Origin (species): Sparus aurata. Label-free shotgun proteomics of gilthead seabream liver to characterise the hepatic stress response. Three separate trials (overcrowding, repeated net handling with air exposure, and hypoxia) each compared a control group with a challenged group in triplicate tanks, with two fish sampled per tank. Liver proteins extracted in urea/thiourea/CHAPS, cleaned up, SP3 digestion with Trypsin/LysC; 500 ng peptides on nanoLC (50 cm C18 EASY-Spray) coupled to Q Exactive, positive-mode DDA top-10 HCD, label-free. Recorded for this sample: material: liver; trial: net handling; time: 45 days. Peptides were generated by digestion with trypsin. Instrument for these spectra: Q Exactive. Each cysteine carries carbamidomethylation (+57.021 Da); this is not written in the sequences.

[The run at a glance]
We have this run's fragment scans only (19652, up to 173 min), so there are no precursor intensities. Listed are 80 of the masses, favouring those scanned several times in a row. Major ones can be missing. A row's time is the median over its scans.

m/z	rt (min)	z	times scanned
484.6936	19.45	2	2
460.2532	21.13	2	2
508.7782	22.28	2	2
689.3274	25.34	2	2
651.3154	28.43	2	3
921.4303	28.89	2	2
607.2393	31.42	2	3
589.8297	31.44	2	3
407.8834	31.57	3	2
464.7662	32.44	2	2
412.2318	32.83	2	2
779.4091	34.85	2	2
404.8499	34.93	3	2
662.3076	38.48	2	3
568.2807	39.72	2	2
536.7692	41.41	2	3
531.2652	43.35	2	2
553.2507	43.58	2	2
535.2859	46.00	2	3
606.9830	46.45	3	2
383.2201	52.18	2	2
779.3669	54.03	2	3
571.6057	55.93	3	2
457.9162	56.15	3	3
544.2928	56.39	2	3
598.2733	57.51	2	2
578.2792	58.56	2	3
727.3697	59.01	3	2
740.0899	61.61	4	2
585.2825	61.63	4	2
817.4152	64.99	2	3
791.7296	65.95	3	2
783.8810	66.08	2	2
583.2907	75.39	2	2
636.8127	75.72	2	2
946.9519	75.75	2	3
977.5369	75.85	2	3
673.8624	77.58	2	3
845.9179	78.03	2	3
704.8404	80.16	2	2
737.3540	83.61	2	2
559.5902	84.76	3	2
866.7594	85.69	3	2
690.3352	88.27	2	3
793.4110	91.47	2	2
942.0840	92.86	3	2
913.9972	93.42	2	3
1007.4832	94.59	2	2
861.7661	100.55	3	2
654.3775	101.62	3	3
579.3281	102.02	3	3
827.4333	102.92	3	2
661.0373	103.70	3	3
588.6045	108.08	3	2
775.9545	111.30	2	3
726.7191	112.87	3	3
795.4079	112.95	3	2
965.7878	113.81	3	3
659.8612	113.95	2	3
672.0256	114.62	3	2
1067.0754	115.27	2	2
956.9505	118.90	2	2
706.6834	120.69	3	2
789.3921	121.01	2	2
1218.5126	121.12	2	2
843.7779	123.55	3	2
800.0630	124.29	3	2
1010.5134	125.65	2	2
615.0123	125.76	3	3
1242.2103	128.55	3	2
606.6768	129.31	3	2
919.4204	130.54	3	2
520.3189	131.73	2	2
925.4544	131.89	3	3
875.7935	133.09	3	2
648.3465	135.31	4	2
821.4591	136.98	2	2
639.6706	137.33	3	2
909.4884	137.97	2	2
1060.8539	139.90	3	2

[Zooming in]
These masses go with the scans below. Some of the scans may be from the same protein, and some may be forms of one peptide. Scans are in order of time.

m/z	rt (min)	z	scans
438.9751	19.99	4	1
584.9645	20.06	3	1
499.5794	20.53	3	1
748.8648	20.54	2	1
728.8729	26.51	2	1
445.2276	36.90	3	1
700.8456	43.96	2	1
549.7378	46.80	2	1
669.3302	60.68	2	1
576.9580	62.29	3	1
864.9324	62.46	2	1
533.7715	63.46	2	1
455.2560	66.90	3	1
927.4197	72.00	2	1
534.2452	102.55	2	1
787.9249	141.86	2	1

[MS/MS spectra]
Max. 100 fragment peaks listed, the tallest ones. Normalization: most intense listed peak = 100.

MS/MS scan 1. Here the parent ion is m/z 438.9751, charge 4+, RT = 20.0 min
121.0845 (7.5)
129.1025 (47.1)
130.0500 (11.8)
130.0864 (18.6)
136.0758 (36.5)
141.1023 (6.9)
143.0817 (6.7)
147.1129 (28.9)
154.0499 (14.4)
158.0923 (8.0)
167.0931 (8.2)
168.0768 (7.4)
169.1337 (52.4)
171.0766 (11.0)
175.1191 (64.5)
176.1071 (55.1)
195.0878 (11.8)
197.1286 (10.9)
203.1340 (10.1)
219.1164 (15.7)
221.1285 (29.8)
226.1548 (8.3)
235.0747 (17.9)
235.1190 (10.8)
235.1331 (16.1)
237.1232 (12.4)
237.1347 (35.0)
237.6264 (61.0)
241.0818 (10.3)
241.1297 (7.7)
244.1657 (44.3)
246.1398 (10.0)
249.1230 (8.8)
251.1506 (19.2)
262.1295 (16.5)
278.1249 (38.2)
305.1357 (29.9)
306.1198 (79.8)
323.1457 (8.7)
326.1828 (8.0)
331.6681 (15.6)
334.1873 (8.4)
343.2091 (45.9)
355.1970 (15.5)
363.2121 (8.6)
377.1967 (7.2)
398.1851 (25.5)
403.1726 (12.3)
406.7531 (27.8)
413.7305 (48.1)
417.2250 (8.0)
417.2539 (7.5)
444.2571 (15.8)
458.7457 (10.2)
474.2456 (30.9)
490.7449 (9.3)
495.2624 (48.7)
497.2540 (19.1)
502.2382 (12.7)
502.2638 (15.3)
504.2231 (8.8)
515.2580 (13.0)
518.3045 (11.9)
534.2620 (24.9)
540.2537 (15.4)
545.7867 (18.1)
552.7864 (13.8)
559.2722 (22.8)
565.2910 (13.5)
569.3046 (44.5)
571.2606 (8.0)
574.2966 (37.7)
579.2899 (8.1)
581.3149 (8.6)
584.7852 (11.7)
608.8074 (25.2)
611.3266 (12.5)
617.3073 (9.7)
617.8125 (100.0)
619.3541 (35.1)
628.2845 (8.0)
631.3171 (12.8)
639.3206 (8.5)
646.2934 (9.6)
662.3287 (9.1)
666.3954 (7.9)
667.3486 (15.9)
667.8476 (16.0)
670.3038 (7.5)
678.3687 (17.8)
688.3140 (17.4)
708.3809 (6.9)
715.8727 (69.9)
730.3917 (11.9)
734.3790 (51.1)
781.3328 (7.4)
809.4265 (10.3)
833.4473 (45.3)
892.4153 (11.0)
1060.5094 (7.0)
Fragment matches: 136.0758 = imm. Y, 158.0923 = a2, 168.0768 = b2-H2O, 175.1191 = y1, 305.1357 = b3-H2O, 306.1198 = b3-NH3, 323.1457 = b3, 326.1828 = y3-NH3, 334.1873 = internal HPV, 343.2091 = y3, 403.1726 = b4-NH3, 413.7305 = y7^2+, 495.2624 = y8^2+, 502.2382 = b5-NH3, 545.7867 = y9^2+, 565.2910 = y10-H2O^2+, 569.3046 = y5, 574.2966 = y10^2+, 608.8074 = y11-H2O^2+, 617.8125 = y11^2+, 646.2934 = b7-NH3, 667.3486 = y12^2+, 667.8476 = y12^2+ isotope, 708.3809 = y6-NH3, 715.8727 = y13^2+, 809.4265 = y7-NH3
Candidate sequences:
#1 QGHPVSGTYTRPEPAR, very strong, 99%
Source protein: Sulfurtransferase (LOC115576048, A0A671WIK7)
Apparently also in the isolation window: FTSM[+15.9949]VDTTNKR (3+, m/z 439.22): 249.1230 = b2, 417.2539 = y3, 518.3045 = y4, 619.3541 = y5, 734.3790 = y6, 833.4473 = y7

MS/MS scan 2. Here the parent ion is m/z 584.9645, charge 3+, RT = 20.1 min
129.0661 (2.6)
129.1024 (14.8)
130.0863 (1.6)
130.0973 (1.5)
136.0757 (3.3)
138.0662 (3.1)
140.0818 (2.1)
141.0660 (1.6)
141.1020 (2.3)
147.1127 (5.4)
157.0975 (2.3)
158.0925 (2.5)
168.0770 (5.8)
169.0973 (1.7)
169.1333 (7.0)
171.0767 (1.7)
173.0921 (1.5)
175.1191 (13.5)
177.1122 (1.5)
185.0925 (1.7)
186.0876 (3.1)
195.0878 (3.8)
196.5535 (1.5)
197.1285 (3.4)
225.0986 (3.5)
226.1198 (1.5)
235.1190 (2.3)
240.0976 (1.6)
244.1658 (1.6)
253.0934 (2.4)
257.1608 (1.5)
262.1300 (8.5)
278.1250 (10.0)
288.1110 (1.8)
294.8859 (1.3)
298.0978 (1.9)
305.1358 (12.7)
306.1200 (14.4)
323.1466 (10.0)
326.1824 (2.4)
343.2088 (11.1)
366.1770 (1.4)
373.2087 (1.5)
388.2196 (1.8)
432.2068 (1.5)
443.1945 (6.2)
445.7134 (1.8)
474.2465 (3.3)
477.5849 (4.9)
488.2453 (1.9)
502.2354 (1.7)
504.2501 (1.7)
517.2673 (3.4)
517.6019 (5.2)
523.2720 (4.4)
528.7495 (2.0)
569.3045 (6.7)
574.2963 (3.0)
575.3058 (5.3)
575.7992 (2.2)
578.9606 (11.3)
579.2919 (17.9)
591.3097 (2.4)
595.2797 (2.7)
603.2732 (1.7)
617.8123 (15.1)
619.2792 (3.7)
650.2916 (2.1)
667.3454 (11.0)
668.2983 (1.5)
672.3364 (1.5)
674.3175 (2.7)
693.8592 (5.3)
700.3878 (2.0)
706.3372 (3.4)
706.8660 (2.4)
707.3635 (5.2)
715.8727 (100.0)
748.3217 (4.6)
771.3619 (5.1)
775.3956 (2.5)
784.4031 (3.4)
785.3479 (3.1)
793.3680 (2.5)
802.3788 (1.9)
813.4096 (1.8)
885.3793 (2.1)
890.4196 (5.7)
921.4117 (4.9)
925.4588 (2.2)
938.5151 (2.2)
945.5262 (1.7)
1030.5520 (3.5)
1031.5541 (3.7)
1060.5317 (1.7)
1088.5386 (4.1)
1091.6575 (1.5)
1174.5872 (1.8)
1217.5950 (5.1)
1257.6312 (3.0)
Same neutral mass as scan 1, in a different charge state and at about the same time. Recurring here: that scan's b3, y1, y3, y5, y10^2+, y11^2+, y12^2+ and y13^2+.
Fragment matches: 136.0757 = imm. Y, 141.1020 = internal PA-CO, 158.0925 = a2, 168.0770 = b2-H2O, 169.0973 = internal PA, 169.1333 = internal PV-CO, 175.1191 = y1, 186.0876 = b2, 195.0878 = internal GH, 197.1285 = internal PV, 235.1190 = internal HP, 305.1358 = b3-H2O, 306.1200 = b3-NH3, 323.1466 = b3, 326.1824 = y3-NH3, 343.2088 = y3, 477.5849 = y13^3+, 523.2720 = y14^3+, 569.3045 = y5, 574.2963 = y10^2+, 578.9606 = precursor-H2O^3+, 579.2919 = precursor-NH3^3+, 617.8123 = y11^2+, 667.3454 = y12^2+, 706.8660 = y13-H2O^2+, 707.3635 = y13-NH3^2+, 715.8727 = y13^2+, 775.3956 = y14-H2O^2+, 784.4031 = y14^2+, 1217.5950 = y11-NH3
Candidate sequences:
#1 QGHPVSGTYTRPEPAR, very strong, 99%
Source protein: Sulfurtransferase (LOC115576048, A0A671WIK7)

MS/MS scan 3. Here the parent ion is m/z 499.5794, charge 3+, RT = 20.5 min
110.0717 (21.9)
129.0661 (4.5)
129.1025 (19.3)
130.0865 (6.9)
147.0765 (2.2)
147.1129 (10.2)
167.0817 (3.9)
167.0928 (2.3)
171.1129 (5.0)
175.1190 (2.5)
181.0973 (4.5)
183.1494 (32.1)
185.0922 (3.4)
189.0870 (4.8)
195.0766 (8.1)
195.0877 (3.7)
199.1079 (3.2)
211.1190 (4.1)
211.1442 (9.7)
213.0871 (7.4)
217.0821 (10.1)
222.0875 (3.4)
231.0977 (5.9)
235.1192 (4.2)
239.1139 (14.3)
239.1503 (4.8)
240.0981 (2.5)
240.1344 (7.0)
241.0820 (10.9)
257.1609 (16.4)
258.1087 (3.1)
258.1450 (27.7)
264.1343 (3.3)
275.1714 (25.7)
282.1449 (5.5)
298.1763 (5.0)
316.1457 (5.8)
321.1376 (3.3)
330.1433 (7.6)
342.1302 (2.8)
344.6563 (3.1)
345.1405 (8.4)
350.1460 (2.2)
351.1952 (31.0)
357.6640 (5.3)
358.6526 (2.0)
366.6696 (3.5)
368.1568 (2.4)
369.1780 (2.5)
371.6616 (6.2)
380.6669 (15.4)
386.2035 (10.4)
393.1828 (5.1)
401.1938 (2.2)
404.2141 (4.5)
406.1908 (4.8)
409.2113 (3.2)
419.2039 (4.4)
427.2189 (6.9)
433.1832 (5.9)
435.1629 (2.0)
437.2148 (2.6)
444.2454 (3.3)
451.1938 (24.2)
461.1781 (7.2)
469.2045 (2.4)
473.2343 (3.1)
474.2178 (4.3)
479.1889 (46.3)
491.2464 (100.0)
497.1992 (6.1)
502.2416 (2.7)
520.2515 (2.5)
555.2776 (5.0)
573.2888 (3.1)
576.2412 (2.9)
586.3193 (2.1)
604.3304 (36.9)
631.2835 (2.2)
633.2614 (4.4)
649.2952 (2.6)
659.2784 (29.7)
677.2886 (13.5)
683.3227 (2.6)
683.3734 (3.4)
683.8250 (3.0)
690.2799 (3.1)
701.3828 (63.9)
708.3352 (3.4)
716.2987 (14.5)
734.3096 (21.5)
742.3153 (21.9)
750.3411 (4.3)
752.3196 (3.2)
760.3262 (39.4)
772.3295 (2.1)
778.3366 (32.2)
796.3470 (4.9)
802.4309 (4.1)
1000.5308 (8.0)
Fragment matches: 110.0717 = imm. H, 129.1025 = y1-H2O, 130.0865 = y1-NH3, 147.1129 = y1, 171.1129 = internal PT-CO, 181.0973 = internal PT-H2O, 183.1494 = internal PI-CO, 189.0870 = internal SE-CO, 199.1079 = internal PT, 211.1190 = internal TH-CO, 211.1442 = internal PI, 217.0821 = internal SE, 231.0977 = a2, 235.1192 = internal HP, 239.1139 = internal TH, 240.0981 = b4-H2O^2+, 241.0820 = b2-H2O, 257.1609 = y2-H2O, 258.1087 = internal EQ, 258.1450 = y2-NH3, 275.1714 = y2, 298.1763 = internal PIS, 342.1302 = b3-H2O, 345.1405 = internal SEQ, 350.1460 = internal ETH-H2O, 351.1952 = y6^2+, 368.1568 = internal ETH, 386.2035 = y3-H2O, 404.2141 = y3, 427.2189 = internal PISE, 437.2148 = internal THPT, 469.2045 = a4, 473.2343 = y4-H2O, 474.2178 = y4-NH3, 479.1889 = b4-H2O, 491.2464 = y4, 497.1992 = b4, 555.2776 = internal PISEQ, 576.2412 = b5-H2O, 586.3193 = y5-H2O, 604.3304 = y5, 677.2886 = b6-H2O, 683.3734 = y6-H2O, 701.3828 = y6, 778.3366 = b7-H2O, 796.3470 = b7, 802.4309 = y7, 1000.5308 = y9
Candidate sequences:
#1 EETHPTTPISEQK, very strong, 99%
Source protein: DNA-(apurinic or apyrimidinic site) lyase (rps3, A0A671UC86)

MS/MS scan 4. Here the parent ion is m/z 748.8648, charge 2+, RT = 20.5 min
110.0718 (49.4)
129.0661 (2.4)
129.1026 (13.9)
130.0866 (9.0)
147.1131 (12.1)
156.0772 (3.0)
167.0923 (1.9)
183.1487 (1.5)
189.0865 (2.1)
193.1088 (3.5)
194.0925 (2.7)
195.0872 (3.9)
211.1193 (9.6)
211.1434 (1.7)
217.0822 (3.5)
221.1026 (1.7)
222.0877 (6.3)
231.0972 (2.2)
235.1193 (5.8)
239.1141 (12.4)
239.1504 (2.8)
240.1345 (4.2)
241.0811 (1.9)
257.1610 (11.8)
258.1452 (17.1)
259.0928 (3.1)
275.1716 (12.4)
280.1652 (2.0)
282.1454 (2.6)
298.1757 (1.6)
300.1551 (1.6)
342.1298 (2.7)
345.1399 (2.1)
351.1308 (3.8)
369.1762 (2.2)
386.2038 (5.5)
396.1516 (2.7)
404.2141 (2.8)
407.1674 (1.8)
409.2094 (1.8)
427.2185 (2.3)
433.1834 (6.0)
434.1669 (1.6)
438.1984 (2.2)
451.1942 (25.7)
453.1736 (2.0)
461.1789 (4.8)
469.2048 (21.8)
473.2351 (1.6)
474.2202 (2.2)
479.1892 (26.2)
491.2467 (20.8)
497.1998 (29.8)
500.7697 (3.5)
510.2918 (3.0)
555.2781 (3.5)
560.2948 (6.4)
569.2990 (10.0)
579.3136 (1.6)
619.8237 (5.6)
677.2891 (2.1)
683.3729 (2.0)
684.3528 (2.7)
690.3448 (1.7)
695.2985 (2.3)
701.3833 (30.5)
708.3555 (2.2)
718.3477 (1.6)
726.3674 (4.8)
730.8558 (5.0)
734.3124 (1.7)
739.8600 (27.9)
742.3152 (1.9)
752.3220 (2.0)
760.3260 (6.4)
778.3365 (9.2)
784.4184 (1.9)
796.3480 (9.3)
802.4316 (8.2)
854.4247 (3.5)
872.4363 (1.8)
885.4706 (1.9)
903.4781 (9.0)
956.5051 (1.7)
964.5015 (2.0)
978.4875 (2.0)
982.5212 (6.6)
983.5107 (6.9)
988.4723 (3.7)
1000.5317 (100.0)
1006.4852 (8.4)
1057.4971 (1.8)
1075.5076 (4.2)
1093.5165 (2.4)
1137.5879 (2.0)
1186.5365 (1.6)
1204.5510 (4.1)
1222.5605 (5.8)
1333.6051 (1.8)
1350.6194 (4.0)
The same neutral mass as scan 3, at another charge and at about the same time. Shared peaks include scan 3's b7, y1, y2, y3, y4, y6, y7 and y9.
Fragment matches: 110.0718 = imm. H, 129.1026 = y1-H2O, 130.0866 = y1-NH3, 147.1131 = y1, 183.1487 = internal PI-CO, 189.0865 = internal SE-CO, 211.1193 = internal TH-CO, 211.1434 = internal PI, 217.0822 = internal SE, 221.1026 = internal TH-H2O, 231.0972 = a2, 235.1193 = internal HP, 239.1141 = internal TH, 241.0811 = b2-H2O, 257.1610 = y2-H2O, 258.1452 = y2-NH3, 259.0928 = b2, 275.1716 = y2, 280.1652 = internal PIS-H2O, 282.1454 = internal PTT-H2O, 298.1757 = internal PIS, 300.1551 = internal PTT, 342.1298 = b3-H2O, 345.1399 = internal SEQ, 386.2038 = y3-H2O, 404.2141 = y3, 427.2185 = internal PISE, 438.1984 = b8-H2O^2+, 469.2048 = a4, 473.2351 = y4-H2O, 474.2202 = y4-NH3, 479.1892 = b4-H2O, 491.2467 = y4, 497.1998 = b4, 500.7697 = y9^2+, 510.2918 = internal PTTPI, 555.2781 = internal PISEQ, 560.2948 = y10-H2O^2+, 569.2990 = y10^2+, 619.8237 = y11^2+, 677.2891 = b6-H2O, 683.3729 = y6-H2O, 695.2985 = b6, 701.3833 = y6, 739.8600 = precursor-H2O^2+, 778.3365 = b7-H2O, 784.4184 = y7-H2O, 796.3480 = b7, 802.4316 = y7, 885.4706 = y8-H2O, 903.4781 = y8, 978.4875 = a9, 982.5212 = y9-H2O, 983.5107 = y9-NH3, 988.4723 = b9-H2O, 1000.5317 = y9, 1006.4852 = b9, 1075.5076 = b10-H2O, 1093.5165 = b10, 1137.5879 = y10, 1204.5510 = b11-H2O, 1222.5605 = b11, 1350.6194 = b12
Candidate sequences:
#1 EETHPTTPISEQK, very strong, 99%
Source protein: DNA-(apurinic or apyrimidinic site) lyase (rps3, A0A671UC86)

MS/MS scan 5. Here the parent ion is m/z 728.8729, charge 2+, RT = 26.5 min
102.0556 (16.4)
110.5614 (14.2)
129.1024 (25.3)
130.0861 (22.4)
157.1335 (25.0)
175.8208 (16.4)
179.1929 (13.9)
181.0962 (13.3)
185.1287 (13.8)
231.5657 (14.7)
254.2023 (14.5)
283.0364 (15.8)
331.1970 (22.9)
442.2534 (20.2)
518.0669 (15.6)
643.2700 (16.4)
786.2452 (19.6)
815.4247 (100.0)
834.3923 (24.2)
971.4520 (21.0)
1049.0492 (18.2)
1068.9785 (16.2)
Fragment matches: 129.1024 = y1-H2O, 130.0861 = y1-NH3, 157.1335 = a2, 185.1287 = b2, 815.4247 = y7
Candidate sequences:
#1 ALGGSQQPSDQQLK, weak, 60%
Source protein: AFG2 AAA ATPase homolog A (AFG2A, A0A671V8Z9), if the peptide is right

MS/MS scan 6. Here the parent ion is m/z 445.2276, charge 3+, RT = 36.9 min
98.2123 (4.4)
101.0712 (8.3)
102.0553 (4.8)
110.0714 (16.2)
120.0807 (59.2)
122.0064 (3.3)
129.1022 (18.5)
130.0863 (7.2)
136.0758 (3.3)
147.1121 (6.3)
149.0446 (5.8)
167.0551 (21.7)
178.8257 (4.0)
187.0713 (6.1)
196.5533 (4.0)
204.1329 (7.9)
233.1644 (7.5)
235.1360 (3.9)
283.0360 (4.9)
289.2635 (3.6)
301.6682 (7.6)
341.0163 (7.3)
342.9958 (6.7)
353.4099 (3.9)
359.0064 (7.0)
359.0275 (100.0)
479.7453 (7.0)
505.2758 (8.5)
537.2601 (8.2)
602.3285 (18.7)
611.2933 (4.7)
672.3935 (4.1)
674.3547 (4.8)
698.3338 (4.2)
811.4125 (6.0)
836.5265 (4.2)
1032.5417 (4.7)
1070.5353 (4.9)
Fragment matches: 101.0712 = imm. Q, 102.0553 = imm. E, 110.0714 = imm. H, 120.0807 = imm. F, 129.1022 = y1-H2O, 130.0863 = y1-NH3, 147.1121 = y1, 204.1329 = y2, 233.1644 = a2, 479.7453 = y8^2+, 537.2601 = b8^2+, 674.3547 = y6, 811.4125 = y7
Candidate sequences:
#1 LFDFHREQGGK, very strong, 99%
Source protein: Aminomethyltransferase (AMT, A0A671YXI7)

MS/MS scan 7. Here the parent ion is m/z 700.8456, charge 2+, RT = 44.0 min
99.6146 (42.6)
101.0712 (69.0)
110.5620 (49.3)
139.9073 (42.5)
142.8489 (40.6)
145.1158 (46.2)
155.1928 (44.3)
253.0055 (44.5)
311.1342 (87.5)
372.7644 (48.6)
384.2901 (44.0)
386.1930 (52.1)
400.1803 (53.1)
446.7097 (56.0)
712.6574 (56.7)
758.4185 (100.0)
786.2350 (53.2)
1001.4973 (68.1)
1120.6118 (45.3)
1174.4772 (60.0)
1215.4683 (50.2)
Fragment matches: 101.0712 = imm. Q, 311.1342 = b3-H2O, 400.1803 = b4, 758.4185 = y7, 1001.4973 = y10
Candidate sequences:
#1 EAQAAGDPVACAIK, weak, 60%
Source protein: Ribosome quality control complex subunit NEMF (NEMF, A0A671V5B2), if the peptide is right

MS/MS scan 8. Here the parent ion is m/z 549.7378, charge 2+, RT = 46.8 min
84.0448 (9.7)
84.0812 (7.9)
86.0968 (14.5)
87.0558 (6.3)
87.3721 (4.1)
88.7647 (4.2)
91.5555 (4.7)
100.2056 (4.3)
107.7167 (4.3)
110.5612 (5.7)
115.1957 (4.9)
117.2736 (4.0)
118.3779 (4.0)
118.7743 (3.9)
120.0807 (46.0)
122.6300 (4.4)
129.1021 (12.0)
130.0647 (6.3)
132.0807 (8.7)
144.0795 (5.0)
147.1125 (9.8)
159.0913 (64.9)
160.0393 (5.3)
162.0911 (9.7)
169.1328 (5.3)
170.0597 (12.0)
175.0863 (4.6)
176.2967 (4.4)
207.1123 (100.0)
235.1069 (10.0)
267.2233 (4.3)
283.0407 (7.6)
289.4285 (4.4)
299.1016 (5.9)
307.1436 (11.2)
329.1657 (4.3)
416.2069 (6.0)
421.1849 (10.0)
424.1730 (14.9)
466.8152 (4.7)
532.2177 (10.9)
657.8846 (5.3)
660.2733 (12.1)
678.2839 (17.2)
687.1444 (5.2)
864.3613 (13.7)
Fragment matches: 84.0448 = imm. E-H2O, 84.0812 = imm. K-NH3, 87.0558 = imm. N, 120.0807 = imm. F, 129.1021 = y1-H2O, 147.1125 = y1, 159.0913 = imm. W, 207.1123 = a2, 235.1069 = b2, 307.1436 = y2, 421.1849 = b3, 424.1730 = y6-NH3^2+, 532.2177 = b4-H2O, 660.2733 = b5-H2O, 678.2839 = b5, 864.3613 = y6
Candidate sequences:
#1 SFWEQNCK, very strong, 99%
Source protein: Sulfotransferase (LOC115584909, A0A671VM62)

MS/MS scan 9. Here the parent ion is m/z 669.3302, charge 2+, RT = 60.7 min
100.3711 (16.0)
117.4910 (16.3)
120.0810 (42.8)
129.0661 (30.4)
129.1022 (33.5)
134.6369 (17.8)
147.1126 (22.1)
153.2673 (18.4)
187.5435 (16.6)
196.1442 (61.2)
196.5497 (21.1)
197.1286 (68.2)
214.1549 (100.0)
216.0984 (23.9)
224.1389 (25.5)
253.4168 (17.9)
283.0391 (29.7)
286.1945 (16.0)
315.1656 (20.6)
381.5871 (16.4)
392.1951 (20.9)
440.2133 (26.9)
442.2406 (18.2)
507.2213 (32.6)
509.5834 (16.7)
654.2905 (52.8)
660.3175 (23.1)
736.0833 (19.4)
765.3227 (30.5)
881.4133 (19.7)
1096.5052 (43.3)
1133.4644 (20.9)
Fragment matches: 120.0810 = imm. F, 129.1022 = y1-H2O, 147.1126 = y1, 214.1549 = a2, 216.0984 = internal TGG, 224.1389 = b2-H2O, 315.1656 = internal TGGV, 392.1951 = y3, 440.2133 = b5-NH3, 507.2213 = y4, 654.2905 = y5, 660.3175 = precursor-H2O^2+, 765.3227 = y6-NH3, 881.4133 = y7, 1096.5052 = y10
Candidate sequences:
#1 QITGGVQFDNMK, very strong, 99%
Source protein: Sulfotransferase (LOC115584909, A0A671VM62)

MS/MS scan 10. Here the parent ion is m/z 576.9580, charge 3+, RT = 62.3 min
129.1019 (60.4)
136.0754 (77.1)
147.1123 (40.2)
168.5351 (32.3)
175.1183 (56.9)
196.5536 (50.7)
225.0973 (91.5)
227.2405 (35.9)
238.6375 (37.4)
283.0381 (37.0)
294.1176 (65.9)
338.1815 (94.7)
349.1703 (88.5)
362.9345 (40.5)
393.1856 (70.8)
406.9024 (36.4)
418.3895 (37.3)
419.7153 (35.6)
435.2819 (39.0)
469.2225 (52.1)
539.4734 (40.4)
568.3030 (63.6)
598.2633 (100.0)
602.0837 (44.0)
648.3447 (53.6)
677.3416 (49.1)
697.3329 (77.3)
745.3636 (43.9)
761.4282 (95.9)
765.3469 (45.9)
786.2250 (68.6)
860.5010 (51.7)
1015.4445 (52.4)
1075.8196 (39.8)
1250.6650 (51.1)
Fragment matches: 129.1019 = y1-H2O, 147.1123 = y1, 225.0973 = b2, 338.1815 = b3, 349.1703 = y3, 469.2225 = b4, 598.2633 = b5, 677.3416 = y7, 697.3329 = b6
Candidate sequences:
#1 SHLMEVQLNGGTISDK, very strong, 99%
Source protein: Large ribosomal subunit protein uL3 (RPL3, A0A671X145)

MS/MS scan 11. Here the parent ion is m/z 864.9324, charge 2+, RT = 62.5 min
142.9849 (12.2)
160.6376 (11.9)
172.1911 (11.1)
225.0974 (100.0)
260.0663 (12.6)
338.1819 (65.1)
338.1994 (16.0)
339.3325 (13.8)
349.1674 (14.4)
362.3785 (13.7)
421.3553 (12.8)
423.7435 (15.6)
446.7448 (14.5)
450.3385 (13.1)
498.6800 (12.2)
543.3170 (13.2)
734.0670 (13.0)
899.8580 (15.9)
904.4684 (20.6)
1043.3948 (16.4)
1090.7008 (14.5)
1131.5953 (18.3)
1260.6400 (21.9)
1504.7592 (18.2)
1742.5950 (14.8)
Same neutral mass as scan 10, at another charge and at about the same time. Shared peaks include that scan's b2, b3 and y3.
Fragment matches: 225.0974 = b2, 338.1819 = b3, 349.1674 = y3, 904.4684 = y9, 1131.5953 = y11, 1260.6400 = y12, 1504.7592 = y14
Candidate sequences:
#1 SHLMEVQLNGGTISDK, strong, 90%
Source protein: Large ribosomal subunit protein uL3 (RPL3, A0A671X145)

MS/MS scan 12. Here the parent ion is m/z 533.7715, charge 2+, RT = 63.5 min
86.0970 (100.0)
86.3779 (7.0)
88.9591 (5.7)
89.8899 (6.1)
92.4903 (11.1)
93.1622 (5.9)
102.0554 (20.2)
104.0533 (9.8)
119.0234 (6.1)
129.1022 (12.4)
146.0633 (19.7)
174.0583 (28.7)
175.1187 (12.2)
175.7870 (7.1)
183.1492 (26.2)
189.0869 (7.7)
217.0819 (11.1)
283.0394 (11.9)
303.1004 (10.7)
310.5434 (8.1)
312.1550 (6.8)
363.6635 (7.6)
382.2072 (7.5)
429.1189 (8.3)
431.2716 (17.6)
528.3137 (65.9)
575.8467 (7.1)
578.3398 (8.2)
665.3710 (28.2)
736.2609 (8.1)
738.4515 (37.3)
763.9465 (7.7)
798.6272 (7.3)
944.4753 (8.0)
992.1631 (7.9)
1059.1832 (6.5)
Fragment matches: 102.0554 = imm. E, 104.0533 = imm. M, 146.0633 = a1, 174.0583 = b1, 175.1187 = y1, 303.1004 = b2, 431.2716 = y4, 578.3398 = y5, 665.3710 = y6
Candidate sequences:
#1 [+42.0106]-MEVSFAGKR, very strong, 99%
Source protein: Dicarbonyl/L-xylulose reductase (DCXR, A0A671V4N3)

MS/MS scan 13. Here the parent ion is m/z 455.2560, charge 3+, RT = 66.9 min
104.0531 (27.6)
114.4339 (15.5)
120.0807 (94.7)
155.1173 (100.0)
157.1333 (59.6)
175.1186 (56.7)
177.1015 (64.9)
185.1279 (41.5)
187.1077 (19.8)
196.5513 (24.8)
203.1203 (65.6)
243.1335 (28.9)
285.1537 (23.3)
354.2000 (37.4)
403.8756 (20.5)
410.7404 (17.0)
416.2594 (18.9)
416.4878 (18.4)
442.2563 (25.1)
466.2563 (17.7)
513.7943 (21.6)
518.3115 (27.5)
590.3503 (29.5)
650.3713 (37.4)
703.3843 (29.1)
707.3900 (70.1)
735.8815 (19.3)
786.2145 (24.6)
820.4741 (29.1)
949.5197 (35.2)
Fragment matches: 104.0531 = imm. M, 175.1186 = y1, 203.1203 = a2, 354.2000 = y6^2+, 410.7404 = y7^2+, 416.2594 = y3, 466.2563 = y8-H2O^2+, 650.3713 = y5, 707.3900 = y6, 820.4741 = y7, 949.5197 = y8
Candidate sequences:
#1 VMALELGPHQIR, very strong, 99%
Source protein: Dicarbonyl/L-xylulose reductase (DCXR, A0A671V4N3)

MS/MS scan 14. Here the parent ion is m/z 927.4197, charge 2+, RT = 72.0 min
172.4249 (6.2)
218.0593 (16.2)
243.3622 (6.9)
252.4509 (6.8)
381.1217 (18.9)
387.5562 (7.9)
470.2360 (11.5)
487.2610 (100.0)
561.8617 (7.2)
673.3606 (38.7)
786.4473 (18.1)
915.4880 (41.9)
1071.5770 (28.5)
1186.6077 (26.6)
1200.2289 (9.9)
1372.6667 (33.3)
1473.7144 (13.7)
Fragment matches: 218.0593 = b2, 381.1217 = b3, 470.2360 = y4-NH3, 487.2610 = y4, 673.3606 = y6, 786.4473 = y7, 915.4880 = y8, 1071.5770 = y10, 1186.6077 = y11, 1372.6667 = y13, 1473.7144 = y14
Candidate sequences:
#1 CGYTGEDGVEISVPQSR, very strong, 99%
Source protein: Aminomethyltransferase (AMT, A0A671YXI7)

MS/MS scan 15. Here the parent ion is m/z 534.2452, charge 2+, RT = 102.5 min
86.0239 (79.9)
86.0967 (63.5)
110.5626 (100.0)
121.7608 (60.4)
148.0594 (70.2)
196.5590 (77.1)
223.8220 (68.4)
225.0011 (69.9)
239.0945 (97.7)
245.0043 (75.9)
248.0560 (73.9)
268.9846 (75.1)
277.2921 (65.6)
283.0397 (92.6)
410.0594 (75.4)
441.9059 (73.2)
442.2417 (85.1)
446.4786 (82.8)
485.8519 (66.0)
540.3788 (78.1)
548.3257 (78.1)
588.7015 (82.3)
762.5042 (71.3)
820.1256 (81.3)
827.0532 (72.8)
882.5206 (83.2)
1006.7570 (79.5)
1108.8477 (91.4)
Fragment matches: 86.0967 = imm. L/I, 548.3257 = y4
Candidate sequences:
#1 CEETLYPR, weak, 60%
Source protein: Zinc finger protein 488 (znf488, A0A671YG82), if the peptide is right

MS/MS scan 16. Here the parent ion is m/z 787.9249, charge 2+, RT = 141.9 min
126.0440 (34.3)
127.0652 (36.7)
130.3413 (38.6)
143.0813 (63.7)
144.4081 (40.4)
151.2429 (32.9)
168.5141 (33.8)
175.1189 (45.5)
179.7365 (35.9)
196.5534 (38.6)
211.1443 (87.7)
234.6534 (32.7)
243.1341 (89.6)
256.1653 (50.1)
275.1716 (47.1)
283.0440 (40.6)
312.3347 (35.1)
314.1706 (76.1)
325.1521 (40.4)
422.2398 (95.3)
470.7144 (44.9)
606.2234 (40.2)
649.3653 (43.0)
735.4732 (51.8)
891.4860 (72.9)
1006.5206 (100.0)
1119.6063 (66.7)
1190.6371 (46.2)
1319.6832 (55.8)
Fragment matches: 143.0813 = b2, 243.1341 = internal LE, 256.1653 = b3, 275.1716 = y3, 314.1706 = internal ALE, 422.2398 = y4, 649.3653 = y6, 891.4860 = y8, 1006.5206 = y9, 1119.6063 = y10, 1190.6371 = y11, 1319.6832 = y12
Candidate sequences:
#1 AALEALDELNLFGAK, very strong, 99%
Source protein: Phosphorylase b kinase regulatory subunit (phka1a, A0A671VG59)

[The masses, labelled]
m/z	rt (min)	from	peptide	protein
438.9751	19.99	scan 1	QGHPVSGTYTRPEPAR	Sulfurtransferase (A0A671WIK7)
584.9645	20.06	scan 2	QGHPVSGTYTRPEPAR	Sulfurtransferase (A0A671WIK7)
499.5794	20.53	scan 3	EETHPTTPISEQK	rps3
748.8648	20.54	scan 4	EETHPTTPISEQK	rps3
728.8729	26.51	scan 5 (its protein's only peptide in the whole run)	ALGGSQQPSDQQLK (uncertain)	AFG2A, if the peptide is right (rests on one peptide)
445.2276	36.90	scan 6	LFDFHREQGGK	AMT
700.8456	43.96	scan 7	EAQAAGDPVACAIK (uncertain)	NEMF, if the peptide is right
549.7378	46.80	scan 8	SFWEQNCK	Sulfotransferase (A0A671VM62)
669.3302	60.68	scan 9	QITGGVQFDNMK	Sulfotransferase (A0A671VM62)
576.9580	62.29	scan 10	SHLMEVQLNGGTISDK	RPL3
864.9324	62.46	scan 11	SHLMEVQLNGGTISDK	RPL3
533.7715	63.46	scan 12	[+42.0106]-MEVSFAGKR	DCXR
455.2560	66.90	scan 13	VMALELGPHQIR	DCXR
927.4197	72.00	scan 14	CGYTGEDGVEISVPQSR	AMT
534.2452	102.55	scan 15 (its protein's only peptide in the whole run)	CEETLYPR (uncertain)	znf488, if the peptide is right (rests on one peptide)
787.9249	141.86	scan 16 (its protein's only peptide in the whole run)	AALEALDELNLFGAK	phka1a (rests on one peptide)

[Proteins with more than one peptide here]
- Scans 6 and 14: 2 peptides of Aminomethyltransferase (AMT, A0A671YXI7). These scans cover residues 57-67 and 242-258 of its 421 residues.
- Scans 8 and 9: 2 peptides of Sulfotransferase (LOC115584909, A0A671VM62). These scans cover residues 131-138 and 237-248 of its 308 residues.
- Scans 12 and 13: 2 peptides of Dicarbonyl/L-xylulose reductase (DCXR, A0A671V4N3). These scans cover residues 1-9 and 162-173 of its 244 residues.